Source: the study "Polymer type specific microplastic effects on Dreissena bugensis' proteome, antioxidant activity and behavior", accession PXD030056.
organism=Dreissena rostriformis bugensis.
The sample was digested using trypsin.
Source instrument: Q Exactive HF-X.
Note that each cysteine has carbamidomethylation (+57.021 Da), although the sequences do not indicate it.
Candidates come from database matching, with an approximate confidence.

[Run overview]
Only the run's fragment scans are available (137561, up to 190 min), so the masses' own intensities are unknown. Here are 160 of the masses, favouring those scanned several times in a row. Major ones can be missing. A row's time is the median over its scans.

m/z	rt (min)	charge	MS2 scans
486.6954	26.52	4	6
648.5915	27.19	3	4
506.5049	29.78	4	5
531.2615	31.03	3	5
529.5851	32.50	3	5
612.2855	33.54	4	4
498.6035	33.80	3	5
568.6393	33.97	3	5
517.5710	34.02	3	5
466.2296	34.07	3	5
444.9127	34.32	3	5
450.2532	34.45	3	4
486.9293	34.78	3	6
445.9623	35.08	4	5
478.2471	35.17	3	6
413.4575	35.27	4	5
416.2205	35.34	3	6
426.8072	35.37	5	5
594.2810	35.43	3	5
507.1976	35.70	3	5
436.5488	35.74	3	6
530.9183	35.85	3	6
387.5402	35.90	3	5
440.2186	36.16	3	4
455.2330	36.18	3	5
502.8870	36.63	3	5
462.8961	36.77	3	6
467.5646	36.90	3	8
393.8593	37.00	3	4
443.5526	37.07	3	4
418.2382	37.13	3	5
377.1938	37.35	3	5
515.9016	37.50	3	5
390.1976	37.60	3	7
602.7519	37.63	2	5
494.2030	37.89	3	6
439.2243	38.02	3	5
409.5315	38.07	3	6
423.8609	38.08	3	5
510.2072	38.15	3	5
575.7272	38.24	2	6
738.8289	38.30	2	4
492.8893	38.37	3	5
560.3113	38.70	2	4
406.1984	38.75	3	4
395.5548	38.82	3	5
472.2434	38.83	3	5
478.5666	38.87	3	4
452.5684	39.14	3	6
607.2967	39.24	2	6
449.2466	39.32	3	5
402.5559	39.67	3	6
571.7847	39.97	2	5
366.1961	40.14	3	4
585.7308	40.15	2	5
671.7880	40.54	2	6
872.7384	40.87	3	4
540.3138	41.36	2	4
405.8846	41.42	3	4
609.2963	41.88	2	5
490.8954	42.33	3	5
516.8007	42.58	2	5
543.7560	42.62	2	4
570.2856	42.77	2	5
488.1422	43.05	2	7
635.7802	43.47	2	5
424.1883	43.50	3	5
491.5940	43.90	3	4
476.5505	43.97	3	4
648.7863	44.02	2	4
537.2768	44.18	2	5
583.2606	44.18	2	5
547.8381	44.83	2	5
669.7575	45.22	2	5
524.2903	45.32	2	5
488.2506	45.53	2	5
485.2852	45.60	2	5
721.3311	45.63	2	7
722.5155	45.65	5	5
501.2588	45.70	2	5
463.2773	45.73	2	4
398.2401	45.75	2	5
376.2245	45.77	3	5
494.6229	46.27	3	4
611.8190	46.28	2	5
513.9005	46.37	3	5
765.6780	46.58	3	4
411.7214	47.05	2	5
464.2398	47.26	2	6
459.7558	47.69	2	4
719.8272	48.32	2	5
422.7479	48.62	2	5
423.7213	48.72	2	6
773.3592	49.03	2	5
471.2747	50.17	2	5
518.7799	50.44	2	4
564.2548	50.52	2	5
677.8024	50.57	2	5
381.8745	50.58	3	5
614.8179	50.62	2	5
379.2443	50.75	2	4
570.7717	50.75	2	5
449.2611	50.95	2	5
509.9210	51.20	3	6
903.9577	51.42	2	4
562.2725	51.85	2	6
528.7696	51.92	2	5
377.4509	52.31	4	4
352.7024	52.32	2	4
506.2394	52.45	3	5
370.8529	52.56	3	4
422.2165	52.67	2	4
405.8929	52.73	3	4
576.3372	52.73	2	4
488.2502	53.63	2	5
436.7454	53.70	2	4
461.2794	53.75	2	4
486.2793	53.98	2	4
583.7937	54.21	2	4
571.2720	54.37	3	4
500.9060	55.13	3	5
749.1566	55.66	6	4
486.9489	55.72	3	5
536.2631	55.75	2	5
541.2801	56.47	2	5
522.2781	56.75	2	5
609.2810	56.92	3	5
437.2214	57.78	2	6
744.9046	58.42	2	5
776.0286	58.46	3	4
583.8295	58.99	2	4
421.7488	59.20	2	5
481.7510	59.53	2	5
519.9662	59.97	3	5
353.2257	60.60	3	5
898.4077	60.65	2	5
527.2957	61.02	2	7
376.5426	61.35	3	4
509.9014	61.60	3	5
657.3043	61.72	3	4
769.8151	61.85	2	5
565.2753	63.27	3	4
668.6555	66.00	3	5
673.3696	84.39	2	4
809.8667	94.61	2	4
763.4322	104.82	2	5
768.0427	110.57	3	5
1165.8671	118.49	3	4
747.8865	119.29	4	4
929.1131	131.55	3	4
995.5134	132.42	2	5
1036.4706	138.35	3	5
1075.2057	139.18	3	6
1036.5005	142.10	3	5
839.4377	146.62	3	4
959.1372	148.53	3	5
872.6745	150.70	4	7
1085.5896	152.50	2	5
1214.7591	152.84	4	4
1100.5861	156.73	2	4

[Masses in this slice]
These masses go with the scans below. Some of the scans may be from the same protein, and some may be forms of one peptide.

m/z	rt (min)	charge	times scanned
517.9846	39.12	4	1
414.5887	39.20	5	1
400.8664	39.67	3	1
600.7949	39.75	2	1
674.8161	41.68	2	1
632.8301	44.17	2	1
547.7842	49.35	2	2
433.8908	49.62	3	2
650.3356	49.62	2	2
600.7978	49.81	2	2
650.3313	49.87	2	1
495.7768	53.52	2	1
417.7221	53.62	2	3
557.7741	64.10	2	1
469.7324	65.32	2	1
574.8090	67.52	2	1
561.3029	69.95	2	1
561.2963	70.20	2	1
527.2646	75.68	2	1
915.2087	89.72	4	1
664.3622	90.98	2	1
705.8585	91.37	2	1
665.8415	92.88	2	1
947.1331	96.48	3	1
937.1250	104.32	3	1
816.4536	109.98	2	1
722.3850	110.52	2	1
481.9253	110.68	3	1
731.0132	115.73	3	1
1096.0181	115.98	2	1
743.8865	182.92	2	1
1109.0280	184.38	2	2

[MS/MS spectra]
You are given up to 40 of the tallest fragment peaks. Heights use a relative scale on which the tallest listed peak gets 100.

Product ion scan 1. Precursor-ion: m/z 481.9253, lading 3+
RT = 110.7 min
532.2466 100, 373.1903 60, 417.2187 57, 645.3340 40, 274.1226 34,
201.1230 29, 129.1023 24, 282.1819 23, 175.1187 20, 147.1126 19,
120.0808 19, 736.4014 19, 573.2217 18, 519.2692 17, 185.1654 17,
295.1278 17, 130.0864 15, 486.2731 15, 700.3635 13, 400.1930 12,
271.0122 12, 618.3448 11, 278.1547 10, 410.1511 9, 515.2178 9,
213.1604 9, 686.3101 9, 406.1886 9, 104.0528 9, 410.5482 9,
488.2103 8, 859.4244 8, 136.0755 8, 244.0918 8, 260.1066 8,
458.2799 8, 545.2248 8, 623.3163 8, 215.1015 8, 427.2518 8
Fragment annotation: 175.1187 -> y1 | 417.2187 -> y3 | 532.2466 -> y4 | 645.3340 -> y5 | 859.4244 -> y7 | 274.1226 -> b2 | 373.1903 -> b3 | 486.2731 -> b4 | 700.3635 -> b6 | 400.1930 -> y3-NH3 | 515.2178 -> y4-NH3 | 458.2799 -> a4 | 185.1654 -> internal VI-CO | 213.1604 -> internal VI | 215.1015 -> internal VD | 244.0918 -> internal DQ | 260.1066 -> internal CV | 427.2518 -> internal VIVD
Call: LCVIVDVIDQNR (prob. 99%)

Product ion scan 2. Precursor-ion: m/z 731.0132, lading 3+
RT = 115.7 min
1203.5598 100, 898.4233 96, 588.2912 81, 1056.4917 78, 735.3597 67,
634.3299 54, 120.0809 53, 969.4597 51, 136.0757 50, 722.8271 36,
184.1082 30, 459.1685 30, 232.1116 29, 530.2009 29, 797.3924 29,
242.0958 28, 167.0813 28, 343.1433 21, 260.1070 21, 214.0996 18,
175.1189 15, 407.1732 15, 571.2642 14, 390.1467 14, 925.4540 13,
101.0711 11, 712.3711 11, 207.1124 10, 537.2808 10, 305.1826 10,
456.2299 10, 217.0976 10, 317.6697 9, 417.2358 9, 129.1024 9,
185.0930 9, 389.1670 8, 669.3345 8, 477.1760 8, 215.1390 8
Fragment annotation: 175.1189 -> y1 | 537.2808 -> y4 | 634.3299 -> y5 | 317.6697 -> y5 2+ | 797.3924 -> y6 | 925.4540 -> y7 | 669.3345 -> b6 | 343.1433 -> internal NPM | 456.2299 -> internal PMNI | 101.0711 -> imm. Q | 120.0809 -> imm. F | 136.0757 -> imm. Y
Call: VNPMNIPSYSYQYPSFQR (prob. 90%)

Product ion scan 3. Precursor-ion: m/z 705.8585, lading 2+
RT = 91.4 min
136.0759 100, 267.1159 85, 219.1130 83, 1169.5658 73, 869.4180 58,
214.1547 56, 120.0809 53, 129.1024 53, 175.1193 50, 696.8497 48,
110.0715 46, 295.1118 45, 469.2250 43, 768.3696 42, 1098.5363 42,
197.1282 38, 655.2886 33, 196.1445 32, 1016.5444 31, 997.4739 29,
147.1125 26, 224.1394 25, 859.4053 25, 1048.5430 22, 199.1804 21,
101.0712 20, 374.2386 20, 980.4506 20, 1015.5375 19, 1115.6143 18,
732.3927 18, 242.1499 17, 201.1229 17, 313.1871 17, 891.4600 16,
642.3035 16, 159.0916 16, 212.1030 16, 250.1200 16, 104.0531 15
Fragment annotation: 175.1193 -> y1 | 469.2250 -> y3 | 655.2886 -> y5 | 768.3696 -> y6 | 869.4180 -> y7 | 997.4739 -> y8 | 1098.5363 -> y9 | 1169.5658 -> y10 | 242.1499 -> b2 | 313.1871 -> b3 | 980.4506 -> y8-NH3 | 224.1394 -> b2-H2O | 101.0712 -> a1 | 214.1547 -> a2 | 696.8497 -> p-H2O 2+ | 267.1159 -> internal MY-CO | 295.1118 -> internal MY | 104.0531 -> imm. M | 136.0759 -> imm. Y
Call: QLATQTLADMYR (prob. 99%)

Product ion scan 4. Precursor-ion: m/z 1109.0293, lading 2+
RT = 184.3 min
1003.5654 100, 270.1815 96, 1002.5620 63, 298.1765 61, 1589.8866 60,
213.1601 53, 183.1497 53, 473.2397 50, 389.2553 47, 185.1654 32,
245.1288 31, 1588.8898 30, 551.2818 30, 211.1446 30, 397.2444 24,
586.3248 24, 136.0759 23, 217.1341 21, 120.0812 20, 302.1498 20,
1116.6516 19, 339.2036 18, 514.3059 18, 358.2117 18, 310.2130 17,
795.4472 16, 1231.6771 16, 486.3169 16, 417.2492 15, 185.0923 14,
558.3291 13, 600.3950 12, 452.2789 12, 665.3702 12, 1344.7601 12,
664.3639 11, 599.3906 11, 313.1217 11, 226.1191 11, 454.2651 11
Fragment annotation: none
Call: no peptide assigned

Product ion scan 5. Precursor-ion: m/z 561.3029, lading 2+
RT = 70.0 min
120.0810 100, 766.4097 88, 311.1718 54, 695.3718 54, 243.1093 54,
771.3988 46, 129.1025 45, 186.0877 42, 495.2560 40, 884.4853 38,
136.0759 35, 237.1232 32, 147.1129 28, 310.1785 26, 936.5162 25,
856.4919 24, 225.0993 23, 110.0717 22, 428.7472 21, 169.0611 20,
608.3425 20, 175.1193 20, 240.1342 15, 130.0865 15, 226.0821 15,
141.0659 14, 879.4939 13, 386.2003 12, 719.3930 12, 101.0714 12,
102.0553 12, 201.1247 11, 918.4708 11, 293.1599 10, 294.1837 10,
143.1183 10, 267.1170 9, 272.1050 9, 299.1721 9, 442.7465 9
Fragment annotation: 147.1129 -> y1 | 719.3930 -> y7 | 918.4708 -> b9 | 129.1025 -> y1-H2O | 130.0865 -> y1-NH3 | 272.1050 -> b3-H2O | 102.0553 -> imm. E
Call: MSALAITETGK (prob. 70%)

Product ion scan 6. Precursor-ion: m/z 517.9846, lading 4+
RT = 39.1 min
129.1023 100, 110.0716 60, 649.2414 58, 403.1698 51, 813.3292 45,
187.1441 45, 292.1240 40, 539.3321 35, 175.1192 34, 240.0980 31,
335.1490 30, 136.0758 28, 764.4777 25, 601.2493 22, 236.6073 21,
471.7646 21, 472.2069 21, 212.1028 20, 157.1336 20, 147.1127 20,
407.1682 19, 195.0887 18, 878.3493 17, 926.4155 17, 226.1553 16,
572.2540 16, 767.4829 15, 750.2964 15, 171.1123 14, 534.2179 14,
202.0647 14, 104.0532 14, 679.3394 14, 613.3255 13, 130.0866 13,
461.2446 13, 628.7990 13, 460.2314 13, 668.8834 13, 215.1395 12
Fragment annotation: 175.1192 -> y1 | 335.1490 -> y2 | 472.2069 -> y3 | 236.6073 -> y3 2+ | 601.2493 -> y4 | 813.3292 -> y6 | 407.1682 -> y6 2+ | 926.4155 -> y7 | 534.2179 -> b4 | 649.2414 -> b5 | 750.2964 -> b6 | 878.3493 -> b8 | 572.2540 -> b10 2+ | 628.7990 -> b11 2+ | 292.1240 -> y4-H2O 2+ | 195.0887 -> internal GH | 104.0532 -> imm. M | 110.0716 -> imm. H
Call: RMDMDTAGHKLPDEHCR (prob. 99%)

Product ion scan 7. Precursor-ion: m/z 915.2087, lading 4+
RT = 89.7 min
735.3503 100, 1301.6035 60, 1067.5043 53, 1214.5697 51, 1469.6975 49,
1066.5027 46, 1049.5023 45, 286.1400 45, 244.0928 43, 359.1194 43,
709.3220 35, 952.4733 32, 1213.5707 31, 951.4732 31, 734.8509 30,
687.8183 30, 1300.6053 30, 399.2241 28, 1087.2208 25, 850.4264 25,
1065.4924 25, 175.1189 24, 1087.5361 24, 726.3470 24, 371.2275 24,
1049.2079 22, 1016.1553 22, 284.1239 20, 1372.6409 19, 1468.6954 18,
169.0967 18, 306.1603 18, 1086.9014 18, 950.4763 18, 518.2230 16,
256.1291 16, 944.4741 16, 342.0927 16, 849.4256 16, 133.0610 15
Fragment annotation: 175.1189 -> y1 | 735.3503 -> y20 3+ | 1016.1553 -> y28 3+ | 286.1400 -> b3 | 399.2241 -> b4 | 371.2275 -> a4
Call: IDGLIVSNTTVSRPDSLQSCNKEEQGGLSGEPLR selected as M+1 (prob. 35%); IDGLIVSNTTVSRPDSLQSCN(deam)KEEQGGLSGEPLR (prob. 5%); IDGLIVSN(deam)TTVSRPDSLQSCNKEEQGGLSGEPLR (prob. 5%)

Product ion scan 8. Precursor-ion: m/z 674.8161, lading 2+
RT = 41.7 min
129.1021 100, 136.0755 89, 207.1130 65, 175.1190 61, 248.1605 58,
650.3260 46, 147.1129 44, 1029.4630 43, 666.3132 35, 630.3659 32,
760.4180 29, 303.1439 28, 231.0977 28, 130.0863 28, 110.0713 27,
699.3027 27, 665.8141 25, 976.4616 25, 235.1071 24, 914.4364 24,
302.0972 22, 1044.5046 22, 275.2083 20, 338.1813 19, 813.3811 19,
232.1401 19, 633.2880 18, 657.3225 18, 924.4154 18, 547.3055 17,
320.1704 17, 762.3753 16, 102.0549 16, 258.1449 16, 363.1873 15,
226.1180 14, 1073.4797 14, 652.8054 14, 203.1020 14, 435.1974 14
Fragment annotation: 175.1190 -> y1 | 650.3260 -> y5 | 813.3811 -> y6 | 914.4364 -> y7 | 1029.4630 -> y8 | 320.1704 -> b2 | 435.1974 -> b3 | 699.3027 -> b5 | 924.4154 -> b7 | 633.2880 -> y5-NH3 | 303.1439 -> b2-NH3 | 665.8141 -> p-H2O 2+ | 666.3132 -> p-NH3 2+ | 136.0755 -> imm. Y
Call: YRDTYPQYSR (prob. 99%)

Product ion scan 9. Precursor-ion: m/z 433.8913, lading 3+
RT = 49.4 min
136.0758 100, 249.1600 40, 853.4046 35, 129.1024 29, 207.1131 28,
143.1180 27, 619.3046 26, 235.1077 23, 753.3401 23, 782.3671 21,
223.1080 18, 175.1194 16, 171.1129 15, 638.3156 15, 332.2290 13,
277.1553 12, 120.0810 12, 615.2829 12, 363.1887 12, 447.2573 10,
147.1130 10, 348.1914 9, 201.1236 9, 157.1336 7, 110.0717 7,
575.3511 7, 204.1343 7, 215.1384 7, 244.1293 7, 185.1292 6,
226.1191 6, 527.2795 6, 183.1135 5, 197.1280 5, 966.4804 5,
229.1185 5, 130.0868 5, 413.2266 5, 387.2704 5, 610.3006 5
Fragment annotation: 147.1130 -> y1 | 204.1343 -> y2 | 332.2290 -> y3 | 619.3046 -> y6 | 782.3671 -> y7 | 966.4804 -> y9 | 171.1129 -> b2 | 447.2573 -> b4 | 853.4046 -> b8 | 129.1024 -> y1-H2O | 130.0868 -> y1-NH3 | 143.1180 -> a2 | 157.1336 -> internal IA-CO | 185.1292 -> internal IA | 207.1131 -> internal AY-CO | 235.1077 -> internal AY | 244.1293 -> internal DK | 249.1600 -> internal YI-CO | 277.1553 -> internal YI | 348.1914 -> internal AYI | 136.0758 -> imm. Y
Call: VAYIAYGDDKGK (prob. 99%)

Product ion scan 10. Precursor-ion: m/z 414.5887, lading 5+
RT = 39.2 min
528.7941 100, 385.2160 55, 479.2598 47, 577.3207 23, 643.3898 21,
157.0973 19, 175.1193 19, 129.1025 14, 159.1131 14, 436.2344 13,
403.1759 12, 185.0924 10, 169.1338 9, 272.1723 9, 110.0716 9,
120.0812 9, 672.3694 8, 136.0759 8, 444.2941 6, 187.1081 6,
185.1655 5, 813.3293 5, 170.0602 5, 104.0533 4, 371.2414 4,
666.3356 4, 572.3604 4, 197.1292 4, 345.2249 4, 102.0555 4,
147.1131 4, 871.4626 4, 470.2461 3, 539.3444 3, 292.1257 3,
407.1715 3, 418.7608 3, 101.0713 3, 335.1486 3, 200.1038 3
The same neutral mass as scan 6, at another charge and at about the same time. Shared peaks include scan 6's y1, y2, y6 and y6 2+.
Fragment annotation: 175.1193 -> y1 | 335.1486 -> y2 | 813.3293 -> y6 | 407.1715 -> y6 2+ | 403.1759 -> b3 | 292.1257 -> y4-H2O 2+ | 102.0555 -> imm. E | 104.0533 -> imm. M | 110.0716 -> imm. H
Call: RMDMDTAGHKLPDEHCR (prob. 90%)

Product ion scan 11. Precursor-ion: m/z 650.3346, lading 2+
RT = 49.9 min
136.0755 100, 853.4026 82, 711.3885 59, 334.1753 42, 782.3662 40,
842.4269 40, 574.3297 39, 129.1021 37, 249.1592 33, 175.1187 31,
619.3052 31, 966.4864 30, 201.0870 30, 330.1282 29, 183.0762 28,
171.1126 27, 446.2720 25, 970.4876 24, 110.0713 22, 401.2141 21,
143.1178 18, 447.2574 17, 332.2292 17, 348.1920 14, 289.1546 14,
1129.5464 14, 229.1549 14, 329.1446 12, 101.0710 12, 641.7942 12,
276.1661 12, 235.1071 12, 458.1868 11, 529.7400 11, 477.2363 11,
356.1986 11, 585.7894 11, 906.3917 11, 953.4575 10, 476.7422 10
The same neutral mass as scan 9, in a different charge state. Recurring here: scan 9's b2, b4, b8, y3, y6, y7 and y9.
Fragment annotation: 332.2292 -> y3 | 619.3052 -> y6 | 782.3662 -> y7 | 966.4864 -> y9 | 1129.5464 -> y10 | 171.1126 -> b2 | 334.1753 -> b3 | 447.2574 -> b4 | 853.4026 -> b8 | 129.1021 -> y1-H2O | 143.1178 -> a2 | 235.1071 -> internal AY | 348.1920 -> internal AYI | 136.0755 -> imm. Y
Call: VAYIAYGDDKGK (prob. 99%)

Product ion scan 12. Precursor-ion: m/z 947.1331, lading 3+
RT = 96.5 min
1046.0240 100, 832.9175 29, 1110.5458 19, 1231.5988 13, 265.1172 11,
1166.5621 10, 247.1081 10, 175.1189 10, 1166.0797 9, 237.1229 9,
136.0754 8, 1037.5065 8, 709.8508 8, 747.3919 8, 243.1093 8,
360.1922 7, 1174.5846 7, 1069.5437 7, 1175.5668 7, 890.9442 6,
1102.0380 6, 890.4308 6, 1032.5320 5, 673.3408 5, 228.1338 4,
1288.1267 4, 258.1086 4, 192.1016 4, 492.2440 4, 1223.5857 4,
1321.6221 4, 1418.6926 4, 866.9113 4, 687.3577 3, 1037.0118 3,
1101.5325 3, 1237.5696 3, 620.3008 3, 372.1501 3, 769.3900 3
Fragment annotation: none
Call: unknown

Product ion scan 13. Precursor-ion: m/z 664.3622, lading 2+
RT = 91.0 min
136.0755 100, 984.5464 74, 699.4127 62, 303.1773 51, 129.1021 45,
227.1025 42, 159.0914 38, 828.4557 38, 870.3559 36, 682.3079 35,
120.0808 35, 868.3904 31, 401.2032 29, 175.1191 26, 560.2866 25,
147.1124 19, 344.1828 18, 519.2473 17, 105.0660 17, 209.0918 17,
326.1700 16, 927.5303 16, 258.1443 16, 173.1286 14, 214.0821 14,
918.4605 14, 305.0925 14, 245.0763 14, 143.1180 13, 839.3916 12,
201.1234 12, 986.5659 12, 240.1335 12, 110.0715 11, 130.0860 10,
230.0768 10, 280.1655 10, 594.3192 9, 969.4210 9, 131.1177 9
Fragment annotation: 175.1191 -> y1 | 699.4127 -> y6 | 828.4557 -> y7 | 927.5303 -> y8 | 984.5464 -> y9 | 344.1828 -> b3 | 401.2032 -> b4 | 227.1025 -> b2-H2O | 326.1700 -> b3-H2O | 240.1335 -> internal TVG-H2O | 258.1443 -> internal TVG
Call: (ac)-TTVGVEPVQVTR (prob. 90%)

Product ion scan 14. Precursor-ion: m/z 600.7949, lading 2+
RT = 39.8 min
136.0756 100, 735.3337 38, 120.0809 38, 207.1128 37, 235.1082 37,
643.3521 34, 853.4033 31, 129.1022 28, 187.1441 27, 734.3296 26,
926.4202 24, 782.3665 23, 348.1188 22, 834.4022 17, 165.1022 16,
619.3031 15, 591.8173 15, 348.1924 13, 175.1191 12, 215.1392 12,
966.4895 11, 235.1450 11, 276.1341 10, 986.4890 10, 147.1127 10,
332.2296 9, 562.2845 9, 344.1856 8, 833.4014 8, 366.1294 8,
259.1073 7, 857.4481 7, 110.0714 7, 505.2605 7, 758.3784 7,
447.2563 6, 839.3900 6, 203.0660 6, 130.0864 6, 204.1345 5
Compared with scan 9, the neutral mass is about 99.08 Da lighter. Recurring here: scan 9's y1, y2, y3, y6, y7 and y9.
Fragment annotation: 147.1127 -> y1 | 204.1345 -> y2 | 332.2296 -> y3 | 447.2563 -> y4 | 562.2845 -> y5 | 619.3031 -> y6 | 782.3665 -> y7 | 853.4033 -> y8 | 966.4895 -> y9 | 235.1082 -> b2 | 348.1924 -> b3 | 129.1022 -> y1-H2O | 130.0864 -> y1-NH3 | 207.1128 -> a2 | 136.0756 -> imm. Y
Call: AYIAYGDDKGK (prob. 99%)

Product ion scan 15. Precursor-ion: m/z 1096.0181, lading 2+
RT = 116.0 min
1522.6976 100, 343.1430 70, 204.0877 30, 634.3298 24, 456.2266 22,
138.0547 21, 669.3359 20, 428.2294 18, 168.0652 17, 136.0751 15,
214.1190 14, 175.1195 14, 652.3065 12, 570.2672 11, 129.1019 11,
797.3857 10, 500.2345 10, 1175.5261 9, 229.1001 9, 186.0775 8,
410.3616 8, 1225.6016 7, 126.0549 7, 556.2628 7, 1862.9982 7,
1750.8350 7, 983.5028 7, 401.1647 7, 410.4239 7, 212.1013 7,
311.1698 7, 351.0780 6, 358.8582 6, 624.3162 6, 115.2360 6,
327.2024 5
Same neutral mass as scan 2, at another charge and at about the same time. The peaks in common include scan 2's b6, y1, y5 and y6.
Fragment annotation: 175.1195 -> y1 | 634.3298 -> y5 | 797.3857 -> y6 | 1175.5261 -> y9 | 1522.6976 -> y12 | 214.1190 -> b2 | 311.1698 -> b3 | 556.2628 -> b5 | 669.3359 -> b6 | 652.3065 -> b6-NH3 | 212.1013 -> internal NP | 229.1001 -> internal PM | 343.1430 -> internal NPM | 456.2266 -> internal PMNI | 136.0751 -> imm. Y
Call: VNPMNIPSYSYQYPSFQR (prob. 90%)

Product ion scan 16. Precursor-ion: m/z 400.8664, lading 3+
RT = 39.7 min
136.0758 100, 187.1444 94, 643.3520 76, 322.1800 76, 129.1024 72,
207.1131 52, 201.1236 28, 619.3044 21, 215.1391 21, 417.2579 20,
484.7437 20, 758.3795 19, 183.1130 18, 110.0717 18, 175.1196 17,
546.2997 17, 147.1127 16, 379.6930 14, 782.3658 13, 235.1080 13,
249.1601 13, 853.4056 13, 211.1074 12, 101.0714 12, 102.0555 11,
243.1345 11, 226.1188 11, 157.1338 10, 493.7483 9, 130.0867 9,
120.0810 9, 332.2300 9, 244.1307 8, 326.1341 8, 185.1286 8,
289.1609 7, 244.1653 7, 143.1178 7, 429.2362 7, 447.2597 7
Same neutral mass as scan 14, in a different charge state and at about the same time. Shared peaks include scan 14's b2, y1, y3, y4, y6, y7 and y8.
Fragment annotation: 147.1127 -> y1 | 332.2300 -> y3 | 447.2597 -> y4 | 619.3044 -> y6 | 782.3658 -> y7 | 853.4056 -> y8 | 235.1080 -> b2 | 129.1024 -> y1-H2O | 130.0867 -> y1-NH3 | 207.1131 -> a2 | 136.0758 -> imm. Y
Call: AYIAYGDDKGK (prob. 98%)

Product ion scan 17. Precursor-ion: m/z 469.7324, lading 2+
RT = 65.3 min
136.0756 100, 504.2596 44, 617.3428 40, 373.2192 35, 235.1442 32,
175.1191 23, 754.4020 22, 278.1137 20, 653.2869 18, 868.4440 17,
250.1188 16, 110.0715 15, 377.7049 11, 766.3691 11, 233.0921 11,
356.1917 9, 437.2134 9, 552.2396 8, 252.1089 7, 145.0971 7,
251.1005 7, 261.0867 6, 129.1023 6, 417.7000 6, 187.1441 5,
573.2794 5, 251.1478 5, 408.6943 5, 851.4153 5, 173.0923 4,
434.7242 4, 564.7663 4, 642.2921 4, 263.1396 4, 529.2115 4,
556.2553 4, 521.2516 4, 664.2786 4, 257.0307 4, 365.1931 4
Fragment annotation: 175.1191 -> y1 | 437.2134 -> y3 | 552.2396 -> y4 | 653.2869 -> y5 | 766.3691 -> y6 | 173.0923 -> b2 | 145.0971 -> a2
Call: ATLTDFDR (prob. 85%)

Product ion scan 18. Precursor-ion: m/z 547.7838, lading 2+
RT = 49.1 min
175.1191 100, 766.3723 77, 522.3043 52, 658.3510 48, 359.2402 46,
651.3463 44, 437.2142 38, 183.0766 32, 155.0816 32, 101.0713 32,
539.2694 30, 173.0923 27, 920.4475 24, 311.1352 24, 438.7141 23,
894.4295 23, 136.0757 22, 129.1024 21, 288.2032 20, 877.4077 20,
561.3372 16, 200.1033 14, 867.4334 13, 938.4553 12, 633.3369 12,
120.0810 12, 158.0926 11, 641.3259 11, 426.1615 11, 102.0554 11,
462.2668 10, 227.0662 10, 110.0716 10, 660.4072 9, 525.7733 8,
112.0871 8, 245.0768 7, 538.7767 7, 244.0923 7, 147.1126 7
Relative to scan 17, the neutral mass is about 156.10 Da heavier. Shared peaks include that scan's y1, y3 and y6.
Fragment annotation: 175.1191 -> y1 | 437.2142 -> y3 | 766.3723 -> y6 | 938.4553 -> y8 | 658.3510 -> b6 | 920.4475 -> b8 | 158.0926 -> y1-NH3 | 641.3259 -> b6-NH3 | 538.7767 -> p-H2O 2+ | 539.2694 -> p-NH3 2+ | 155.0816 -> internal AT-H2O | 173.0923 -> internal AT | 112.0871 -> imm. R-NH3 | 120.0810 -> imm. F
Call: RATLTDFDR (prob. 99%)
Likely also present: EAQDEYAIR, charge 2, m/z 547.76; its peaks: 288.2032 -> y2 | 359.2402 -> y3 | 522.3043 -> y4 | 651.3463 -> y5 | 894.4295 -> y7

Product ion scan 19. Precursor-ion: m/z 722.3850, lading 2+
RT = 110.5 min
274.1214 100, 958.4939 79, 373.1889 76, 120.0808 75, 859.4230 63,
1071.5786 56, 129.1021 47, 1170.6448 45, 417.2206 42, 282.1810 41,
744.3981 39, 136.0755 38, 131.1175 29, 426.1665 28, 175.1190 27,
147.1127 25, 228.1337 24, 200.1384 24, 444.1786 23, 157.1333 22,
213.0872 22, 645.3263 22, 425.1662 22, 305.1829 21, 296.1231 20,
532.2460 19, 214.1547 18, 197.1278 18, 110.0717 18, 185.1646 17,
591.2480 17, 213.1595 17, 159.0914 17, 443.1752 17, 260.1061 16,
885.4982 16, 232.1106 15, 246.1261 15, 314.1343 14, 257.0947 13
Same neutral mass as scan 1, in a different charge state and at about the same time. Recurring here: scan 1's b2, b3, y1, y3, y4, y5 and y7.
Fragment annotation: 175.1190 -> y1 | 417.2206 -> y3 | 532.2460 -> y4 | 645.3263 -> y5 | 744.3981 -> y6 | 859.4230 -> y7 | 958.4939 -> y8 | 1071.5786 -> y9 | 1170.6448 -> y10 | 274.1214 -> b2 | 373.1889 -> b3 | 246.1261 -> a2 | 185.1646 -> internal VI-CO | 213.1595 -> internal VI | 232.1106 -> internal CV-CO | 260.1061 -> internal CV
Call: LCVIVDVIDQNR (prob. 99%)

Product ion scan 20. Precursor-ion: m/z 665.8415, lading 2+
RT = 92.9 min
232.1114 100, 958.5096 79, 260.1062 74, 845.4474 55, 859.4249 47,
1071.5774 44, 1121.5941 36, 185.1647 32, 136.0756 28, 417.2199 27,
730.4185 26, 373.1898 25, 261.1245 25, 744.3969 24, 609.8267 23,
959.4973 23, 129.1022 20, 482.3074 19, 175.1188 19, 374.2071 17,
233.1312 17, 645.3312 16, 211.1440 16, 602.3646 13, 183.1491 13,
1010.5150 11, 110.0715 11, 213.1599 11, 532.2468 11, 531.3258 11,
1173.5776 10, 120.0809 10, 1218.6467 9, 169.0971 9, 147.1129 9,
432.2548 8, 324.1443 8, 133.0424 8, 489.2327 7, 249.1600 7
Relative to scan 1, the neutral mass is about 113.09 Da lighter. The peaks in common include that scan's y1, y3, y4, y5 and y7. Shifted by that mass: that scan's b3 to 260.1062 (b2 here), b4 to 373.1898 (b3 here).
Fragment annotation: 175.1188 -> y1 | 417.2199 -> y3 | 532.2468 -> y4 | 645.3312 -> y5 | 744.3969 -> y6 | 859.4249 -> y7 | 1071.5774 -> y9 | 260.1062 -> b2 | 373.1898 -> b3 | 133.0424 -> a1 | 232.1114 -> a2 | 185.1647 -> internal VI-CO | 213.1599 -> internal VI
Call: CVIVDVIDQNR (prob. 99%)

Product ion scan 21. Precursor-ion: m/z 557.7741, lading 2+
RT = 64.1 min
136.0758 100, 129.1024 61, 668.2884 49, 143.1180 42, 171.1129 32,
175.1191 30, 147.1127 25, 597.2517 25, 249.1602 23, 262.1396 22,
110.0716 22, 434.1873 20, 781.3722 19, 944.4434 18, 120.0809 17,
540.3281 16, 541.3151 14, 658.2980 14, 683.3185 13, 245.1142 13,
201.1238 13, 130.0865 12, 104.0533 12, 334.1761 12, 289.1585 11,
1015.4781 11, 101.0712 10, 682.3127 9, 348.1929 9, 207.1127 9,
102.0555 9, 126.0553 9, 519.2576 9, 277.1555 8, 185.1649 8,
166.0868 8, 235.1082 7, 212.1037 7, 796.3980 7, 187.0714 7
Against scan 9, this peptide measures about 185.12 Da lighter. The peaks in common include scan 9's b2 and y1. Moved by the same mass: that scan's y6 to 434.1873 (y4 here), y7 to 597.2517 (y5 here), y9 to 781.3722 (y7 here).
Fragment annotation: 147.1127 -> y1 | 262.1396 -> y2 | 434.1873 -> y4 | 597.2517 -> y5 | 668.2884 -> y6 | 781.3722 -> y7 | 944.4434 -> y8 | 1015.4781 -> y9 | 171.1129 -> b2 | 334.1761 -> b3 | 129.1024 -> y1-H2O | 130.0865 -> y1-NH3 | 245.1142 -> y2-NH3 | 143.1180 -> a2 | 207.1127 -> internal AY-CO | 235.1082 -> internal AY | 249.1602 -> internal YI-CO | 277.1555 -> internal YI | 348.1929 -> internal AYI | 136.0758 -> imm. Y
Call: VAYIAYGDDK (prob. 99%)

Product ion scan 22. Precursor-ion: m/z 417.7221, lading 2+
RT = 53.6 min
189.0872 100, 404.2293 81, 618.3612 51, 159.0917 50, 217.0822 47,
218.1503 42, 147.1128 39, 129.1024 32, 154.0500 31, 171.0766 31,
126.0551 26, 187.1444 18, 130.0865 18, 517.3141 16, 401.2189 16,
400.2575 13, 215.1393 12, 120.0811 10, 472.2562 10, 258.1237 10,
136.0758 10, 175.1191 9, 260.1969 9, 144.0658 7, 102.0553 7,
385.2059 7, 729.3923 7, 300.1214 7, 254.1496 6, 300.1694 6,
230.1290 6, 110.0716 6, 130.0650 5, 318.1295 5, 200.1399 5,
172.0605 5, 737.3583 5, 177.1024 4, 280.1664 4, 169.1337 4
Fragment annotation: 147.1128 -> y1 | 218.1503 -> y2 | 404.2293 -> y3 | 517.3141 -> y4 | 618.3612 -> y5 | 217.0822 -> b2 | 318.1295 -> b3 | 129.1024 -> y1-H2O | 130.0865 -> y1-NH3 | 200.1399 -> y2-H2O | 729.3923 -> y6-H2O | 300.1214 -> b3-H2O | 189.0872 -> a2 | 187.1444 -> internal TI-CO | 215.1393 -> internal TI | 230.1290 -> internal WA-CO | 258.1237 -> internal WA | 300.1694 -> internal IW | 401.2189 -> internal TIW | 472.2562 -> internal TIWA | 102.0553 -> imm. E | 159.0917 -> imm. W
Call: SETIWAK (prob. 99%)

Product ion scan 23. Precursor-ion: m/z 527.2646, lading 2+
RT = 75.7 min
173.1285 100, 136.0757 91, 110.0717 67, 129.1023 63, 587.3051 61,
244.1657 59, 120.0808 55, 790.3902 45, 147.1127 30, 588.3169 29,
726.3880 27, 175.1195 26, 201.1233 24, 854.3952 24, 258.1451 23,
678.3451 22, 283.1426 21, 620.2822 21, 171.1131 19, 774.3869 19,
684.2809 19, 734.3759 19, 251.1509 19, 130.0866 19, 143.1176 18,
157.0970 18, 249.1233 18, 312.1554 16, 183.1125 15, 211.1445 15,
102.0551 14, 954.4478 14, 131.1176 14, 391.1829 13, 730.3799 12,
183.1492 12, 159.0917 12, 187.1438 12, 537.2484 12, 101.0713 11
Fragment annotation: none
Call: no peptide assigned

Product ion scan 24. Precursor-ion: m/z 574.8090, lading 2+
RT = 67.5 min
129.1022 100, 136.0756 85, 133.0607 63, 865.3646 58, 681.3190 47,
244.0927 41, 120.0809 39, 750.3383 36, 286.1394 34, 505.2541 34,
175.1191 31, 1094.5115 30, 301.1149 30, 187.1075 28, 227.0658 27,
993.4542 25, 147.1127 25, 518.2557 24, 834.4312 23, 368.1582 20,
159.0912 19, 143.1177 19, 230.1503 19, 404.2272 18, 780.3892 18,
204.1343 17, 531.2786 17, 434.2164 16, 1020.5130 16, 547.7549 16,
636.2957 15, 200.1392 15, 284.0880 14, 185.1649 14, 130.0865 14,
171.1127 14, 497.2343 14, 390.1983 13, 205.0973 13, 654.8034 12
Fragment annotation: 147.1127 -> y1 | 404.2272 -> y3 | 834.4312 -> y7 | 1020.5130 -> y8 | 129.1022 -> y1-H2O | 130.0865 -> y1-NH3 | 200.1392 -> y2-H2O | 159.0912 -> imm. W
Call: KWSETIWAK (prob. 90%)
Likely also present: DQGIDVTKDNMAMQR, charge 3, m/z 574.60; its peaks: 175.1191 -> y1 | 244.0927 -> b2 | 301.1149 -> b3 | 434.2164 -> y3 | 505.2541 -> y4 | 636.2957 -> y5 | 750.3383 -> y6 | 865.3646 -> y7 | 993.4542 -> y8 | 1094.5115 -> y9

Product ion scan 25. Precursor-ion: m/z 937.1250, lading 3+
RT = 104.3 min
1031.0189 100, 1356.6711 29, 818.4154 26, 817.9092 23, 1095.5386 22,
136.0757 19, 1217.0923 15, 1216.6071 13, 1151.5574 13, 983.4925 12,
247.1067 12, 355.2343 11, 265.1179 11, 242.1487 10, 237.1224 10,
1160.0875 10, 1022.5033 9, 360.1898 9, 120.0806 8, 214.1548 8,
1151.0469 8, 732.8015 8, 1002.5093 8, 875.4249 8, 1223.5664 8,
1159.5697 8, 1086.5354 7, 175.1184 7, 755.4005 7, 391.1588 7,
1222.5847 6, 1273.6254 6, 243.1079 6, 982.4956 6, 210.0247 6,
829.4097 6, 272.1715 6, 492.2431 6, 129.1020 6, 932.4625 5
Fragment annotation: 175.1184 -> y1 | 1002.5093 -> y9 | 817.9092 -> y14 2+ | 875.4249 -> y15 2+ | 982.4956 -> y17 2+ | 1031.0189 -> y18 2+ | 1095.5386 -> y19 2+ | 265.1179 -> b2 | 492.2431 -> b4 | 1022.5033 -> y18-NH3 2+ | 1086.5354 -> y19-H2O 2+ | 247.1067 -> b2-H2O | 360.1898 -> b3-H2O | 237.1224 -> a2 | 243.1079 -> internal NQ | 120.0806 -> imm. F | 136.0757 -> imm. Y | 818.4154 -> y14 2+ isotope
Call: YTLNQEPTLDQYGQRPMPANVFAR (prob. 90%)

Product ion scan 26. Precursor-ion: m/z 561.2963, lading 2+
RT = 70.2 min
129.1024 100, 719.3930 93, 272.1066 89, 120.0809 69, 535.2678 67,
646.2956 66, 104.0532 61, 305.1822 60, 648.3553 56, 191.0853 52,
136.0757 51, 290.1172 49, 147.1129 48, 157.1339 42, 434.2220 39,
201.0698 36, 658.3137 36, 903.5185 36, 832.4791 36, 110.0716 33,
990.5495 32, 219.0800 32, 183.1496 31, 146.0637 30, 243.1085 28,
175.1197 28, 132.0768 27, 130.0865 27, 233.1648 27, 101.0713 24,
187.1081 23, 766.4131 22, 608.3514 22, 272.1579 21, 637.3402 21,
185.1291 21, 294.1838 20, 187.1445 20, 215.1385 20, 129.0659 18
Fragment annotation: 147.1129 -> y1 | 305.1822 -> y3 | 434.2220 -> y4 | 535.2678 -> y5 | 648.3553 -> y6 | 719.3930 -> y7 | 832.4791 -> y8 | 903.5185 -> y9 | 990.5495 -> y10 | 219.0800 -> b2 | 290.1172 -> b3 | 129.1024 -> y1-H2O | 130.0865 -> y1-NH3 | 187.1081 -> y2-NH3 | 201.0698 -> b2-H2O | 272.1066 -> b3-H2O | 191.0853 -> a2 | 157.1339 -> internal AL-CO | 185.1291 -> internal AL | 187.1445 -> internal IT-CO | 215.1385 -> internal IT | 104.0532 -> imm. M
Call: MSALAITETGK (prob. 99%)

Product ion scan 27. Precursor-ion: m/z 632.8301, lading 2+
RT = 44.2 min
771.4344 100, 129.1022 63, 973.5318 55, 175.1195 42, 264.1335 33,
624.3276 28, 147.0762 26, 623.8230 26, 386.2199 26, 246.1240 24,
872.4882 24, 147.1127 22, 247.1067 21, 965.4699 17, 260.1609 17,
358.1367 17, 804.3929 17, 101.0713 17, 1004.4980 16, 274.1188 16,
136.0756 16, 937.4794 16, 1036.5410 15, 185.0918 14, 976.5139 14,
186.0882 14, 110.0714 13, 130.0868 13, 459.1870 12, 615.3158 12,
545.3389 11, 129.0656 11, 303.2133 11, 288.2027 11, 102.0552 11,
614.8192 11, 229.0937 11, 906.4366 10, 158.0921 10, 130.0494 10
Fragment annotation: 175.1195 -> y1 | 303.2133 -> y2 | 545.3389 -> y4 | 771.4344 -> y6 | 386.2199 -> y6 2+ | 872.4882 -> y7 | 973.5318 -> y8 | 158.0921 -> y1-NH3 | 274.1188 -> b2-H2O | 101.0713 -> a1 | 264.1335 -> a2 | 623.8230 -> p-H2O 2+ | 102.0552 -> imm. E | 136.0756 -> imm. Y | 624.3276 -> p-H2O 2+ isotope
Call: QYTTPEELKR (prob. 99%)

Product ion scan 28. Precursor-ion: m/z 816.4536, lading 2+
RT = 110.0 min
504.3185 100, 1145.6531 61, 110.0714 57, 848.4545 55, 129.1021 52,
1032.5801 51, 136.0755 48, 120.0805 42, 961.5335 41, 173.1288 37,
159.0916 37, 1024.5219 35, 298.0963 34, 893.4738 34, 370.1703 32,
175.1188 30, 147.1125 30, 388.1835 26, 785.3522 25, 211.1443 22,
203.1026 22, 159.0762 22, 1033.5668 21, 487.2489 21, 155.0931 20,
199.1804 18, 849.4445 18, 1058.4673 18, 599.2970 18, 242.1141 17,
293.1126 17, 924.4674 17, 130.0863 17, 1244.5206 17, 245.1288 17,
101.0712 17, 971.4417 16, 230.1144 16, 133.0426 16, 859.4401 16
Fragment annotation: 147.1125 -> y1 | 504.3185 -> y4 | 848.4545 -> y7 | 961.5335 -> y8 | 1032.5801 -> y9 | 1145.6531 -> y10 | 159.0762 -> b2 | 388.1835 -> b4 | 487.2489 -> b5 | 129.1021 -> y1-H2O | 130.0863 -> y1-NH3 | 242.1141 -> b3-H2O | 370.1703 -> b4-H2O | 230.1144 -> internal TQ | 245.1288 -> internal PF | 101.0712 -> imm. Q | 120.0805 -> imm. F
Call: TGTQVLAISQEPFLK (prob. 99%)

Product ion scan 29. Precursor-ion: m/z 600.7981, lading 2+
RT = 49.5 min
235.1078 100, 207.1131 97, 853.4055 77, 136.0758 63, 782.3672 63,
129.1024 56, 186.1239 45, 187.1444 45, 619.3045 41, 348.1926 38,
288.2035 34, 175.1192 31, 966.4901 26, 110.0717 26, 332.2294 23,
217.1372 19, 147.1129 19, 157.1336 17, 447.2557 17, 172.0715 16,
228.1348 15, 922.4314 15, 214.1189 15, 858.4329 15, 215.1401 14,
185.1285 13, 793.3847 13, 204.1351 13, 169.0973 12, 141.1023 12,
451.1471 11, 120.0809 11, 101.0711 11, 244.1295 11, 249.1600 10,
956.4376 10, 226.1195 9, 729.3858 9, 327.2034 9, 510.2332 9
Same neutral mass as scan 16, at another charge, but 10 min later. Recurring here: that scan's b2, y1, y3, y4, y6, y7 and y8.
Fragment annotation: 147.1129 -> y1 | 204.1351 -> y2 | 332.2294 -> y3 | 447.2557 -> y4 | 619.3045 -> y6 | 782.3672 -> y7 | 853.4055 -> y8 | 966.4901 -> y9 | 235.1078 -> b2 | 348.1926 -> b3 | 129.1024 -> y1-H2O | 186.1239 -> y2-H2O | 207.1131 -> a2 | 157.1336 -> internal IA-CO | 185.1285 -> internal IA | 244.1295 -> internal DK | 451.1471 -> internal YGDD | 136.0758 -> imm. Y
Call: AYIAYGDDKGK (prob. 99%)

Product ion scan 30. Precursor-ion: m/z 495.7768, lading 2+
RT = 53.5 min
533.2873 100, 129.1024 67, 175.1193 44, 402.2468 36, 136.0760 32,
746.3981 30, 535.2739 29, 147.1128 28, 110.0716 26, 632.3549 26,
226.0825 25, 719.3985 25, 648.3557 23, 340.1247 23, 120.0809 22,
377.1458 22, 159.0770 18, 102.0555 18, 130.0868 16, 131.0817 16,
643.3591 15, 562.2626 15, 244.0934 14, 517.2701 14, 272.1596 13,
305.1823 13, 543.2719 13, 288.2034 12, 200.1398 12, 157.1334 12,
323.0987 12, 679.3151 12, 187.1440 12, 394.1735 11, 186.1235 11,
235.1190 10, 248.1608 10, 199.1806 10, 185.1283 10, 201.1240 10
Compared with scan 26, this peptide measures about 131.04 Da lighter. Recurring here: that scan's y1, y3, y5, y6 and y7. Shifted by that mass: scan 26's b3 to 159.0770 (b2 here).
Fragment annotation: 147.1128 -> y1 | 305.1823 -> y3 | 535.2739 -> y5 | 648.3557 -> y6 | 719.3985 -> y7 | 159.0770 -> b2 | 272.1596 -> b3 | 129.1024 -> y1-H2O | 130.0868 -> y1-NH3 | 186.1235 -> y2-H2O | 517.2701 -> y5-H2O | 131.0817 -> a2 | 102.0555 -> imm. E
Call: SALAITETGK (prob. 99%)

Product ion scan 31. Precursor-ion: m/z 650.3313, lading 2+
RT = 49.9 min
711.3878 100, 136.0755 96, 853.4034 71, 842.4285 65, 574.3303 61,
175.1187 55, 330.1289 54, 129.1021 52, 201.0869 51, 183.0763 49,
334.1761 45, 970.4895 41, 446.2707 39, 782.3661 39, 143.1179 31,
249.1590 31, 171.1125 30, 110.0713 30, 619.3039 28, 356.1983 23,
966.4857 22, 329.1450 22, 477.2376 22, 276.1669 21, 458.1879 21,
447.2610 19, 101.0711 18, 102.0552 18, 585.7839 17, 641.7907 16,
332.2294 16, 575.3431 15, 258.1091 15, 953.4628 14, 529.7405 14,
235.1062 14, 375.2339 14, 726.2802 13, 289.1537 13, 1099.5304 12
Same neutral mass as scan 9, in a different charge state. Recurring here: that scan's b2, b4, b8, y3, y6, y7 and y9.
Fragment annotation: 332.2294 -> y3 | 619.3039 -> y6 | 782.3661 -> y7 | 966.4857 -> y9 | 171.1125 -> b2 | 334.1761 -> b3 | 447.2610 -> b4 | 853.4034 -> b8 | 129.1021 -> y1-H2O | 143.1179 -> a2 | 136.0755 -> imm. Y
Call: VAYIAYGDDKGK (prob. 99%)

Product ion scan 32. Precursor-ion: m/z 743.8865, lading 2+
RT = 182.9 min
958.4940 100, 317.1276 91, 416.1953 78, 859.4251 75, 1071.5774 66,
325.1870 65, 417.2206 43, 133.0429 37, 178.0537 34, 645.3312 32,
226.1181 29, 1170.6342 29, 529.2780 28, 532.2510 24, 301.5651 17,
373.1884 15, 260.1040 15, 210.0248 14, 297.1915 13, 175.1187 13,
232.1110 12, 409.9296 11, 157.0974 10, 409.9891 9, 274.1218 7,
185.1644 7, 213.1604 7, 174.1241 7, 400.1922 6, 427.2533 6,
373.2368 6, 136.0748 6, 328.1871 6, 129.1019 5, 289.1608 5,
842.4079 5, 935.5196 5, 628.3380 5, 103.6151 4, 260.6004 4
Relative to scan 19, this peptide measures about 43.00 Da heavier. Shared peaks include scan 19's y1, y3, y4, y5, y7, y8 and y9. Moved by the same mass: that scan's b2 to 317.1276, b3 to 416.1953.
Fragment annotation: 175.1187 -> y1 | 289.1608 -> y2 | 417.2206 -> y3 | 532.2510 -> y4 | 645.3312 -> y5 | 859.4251 -> y7 | 958.4940 -> y8 | 1071.5774 -> y9 | 157.0974 -> b1 | 317.1276 -> b2 | 416.1953 -> b3 | 529.2780 -> b4 | 400.1922 -> y3-NH3 | 129.1019 -> a1 | 185.1644 -> internal VI-CO | 213.1604 -> internal VI | 232.1110 -> internal CV-CO | 260.1040 -> internal CV | 328.1871 -> internal IVD | 373.1884 -> internal CVI | 427.2533 -> internal VIVD | 133.0429 -> imm. C(cam)
Call: (carb)-LCVIVDVIDQNR (prob. 90%)

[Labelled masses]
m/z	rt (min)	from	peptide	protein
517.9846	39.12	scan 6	RMDMDTAGHKLPDEHCR	TEPP protein (A0A9D4IMH1)
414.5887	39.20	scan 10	RMDMDTAGHKLPDEHCR	TEPP protein (A0A9D4IMH1)
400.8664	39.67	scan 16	AYIAYGDDKGK	Large ribosomal subunit protein eL14 (A0A9D4DZ23)
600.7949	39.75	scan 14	AYIAYGDDKGK	Large ribosomal subunit protein eL14 (A0A9D4DZ23)
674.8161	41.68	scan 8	YRDTYPQYSR	TEPP protein (A0A9D4IMH1)
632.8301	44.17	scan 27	QYTTPEELKR	TEPP protein (A0A9D4IMH1)
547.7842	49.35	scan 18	RATLTDFDR	Large ribosomal subunit protein eL14 (A0A9D4DZ23)
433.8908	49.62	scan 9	VAYIAYGDDKGK	Large ribosomal subunit protein eL14 (A0A9D4DZ23)
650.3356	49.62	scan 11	VAYIAYGDDKGK	Large ribosomal subunit protein eL14 (A0A9D4DZ23)
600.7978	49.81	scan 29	AYIAYGDDKGK	Large ribosomal subunit protein eL14 (A0A9D4DZ23)
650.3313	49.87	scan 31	VAYIAYGDDKGK	Large ribosomal subunit protein eL14 (A0A9D4DZ23)
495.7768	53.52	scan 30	SALAITETGK	TEPP protein (A0A9D4IMH1)
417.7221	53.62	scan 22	SETIWAK	Large ribosomal subunit protein eL14 (A0A9D4DZ23)
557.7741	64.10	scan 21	VAYIAYGDDK	Large ribosomal subunit protein eL14 (A0A9D4DZ23)
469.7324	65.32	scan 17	ATLTDFDR	Large ribosomal subunit protein eL14 (A0A9D4DZ23)
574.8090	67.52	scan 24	KWSETIWAK	Large ribosomal subunit protein eL14 (A0A9D4DZ23)
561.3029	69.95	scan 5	MSALAITETGK (uncertain)	TEPP protein (A0A9D4IMH1), if the peptide is right
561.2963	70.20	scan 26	MSALAITETGK	TEPP protein (A0A9D4IMH1)
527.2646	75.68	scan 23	unknown	-
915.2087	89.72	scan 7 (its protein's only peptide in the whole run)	IDGLIVSNTTVSRPDSLQSCNKEEQGGLSGEPLR selected as M+1 (only a guess)	Dihydroorotate dehydrogenase (quinone), mitochondrial (A0A9D4E2E8), if the peptide is right (rests on one peptide)
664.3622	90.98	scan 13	(ac)-TTVGVEPVQVTR	TEPP protein (A0A9D4IMH1)
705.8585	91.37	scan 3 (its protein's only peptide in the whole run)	QLATQTLADMYR	Dihydroorotate dehydrogenase (quinone), mitochondrial (A0A9D4E2E8) (rests on one peptide)
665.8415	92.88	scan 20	CVIVDVIDQNR	Large ribosomal subunit protein eL14 (A0A9D4DZ23)
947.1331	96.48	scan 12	unknown	-
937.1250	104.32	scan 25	YTLNQEPTLDQYGQRPMPANVFAR	TEPP protein (A0A9D4IMH1)
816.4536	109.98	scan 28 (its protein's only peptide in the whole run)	TGTQVLAISQEPFLK	Domain of unknown function with conserved HDNR motif domain-containing protein (A0A9D4ITI1) (rests on one peptide)
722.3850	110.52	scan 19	LCVIVDVIDQNR	Large ribosomal subunit protein eL14 (A0A9D4DZ23)
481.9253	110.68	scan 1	LCVIVDVIDQNR	Large ribosomal subunit protein eL14 (A0A9D4DZ23)
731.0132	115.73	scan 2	VNPMNIPSYSYQYPSFQR	TEPP protein (A0A9D4IMH1)
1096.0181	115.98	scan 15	VNPMNIPSYSYQYPSFQR	TEPP protein (A0A9D4IMH1)
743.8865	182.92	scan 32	(carb)-LCVIVDVIDQNR	Large ribosomal subunit protein eL14 (A0A9D4DZ23)
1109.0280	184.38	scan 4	unknown	-

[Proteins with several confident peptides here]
- Scans 1, 9, 11, 14, 16, 17, 18, 19, 20, 21, 22, 24, 29, 31 and 32: 9 peptides of Large ribosomal subunit protein eL14 (DPMN_171059, A0A9D4DZ23, Dreissena polymorpha). These scans cover residues 13-36, 86-94 and 102-110 of its 141 residues.
- Scans 2, 6, 8, 10, 13, 15, 25, 26, 27 and 30: 8 peptides of TEPP protein (DPMN_179764, A0A9D4IMH1, Dreissena polymorpha). These scans cover residues 2-31, 51-67, 92-102, 107-116 and 165-198 of its 206 residues. Scan 5 may belong here too.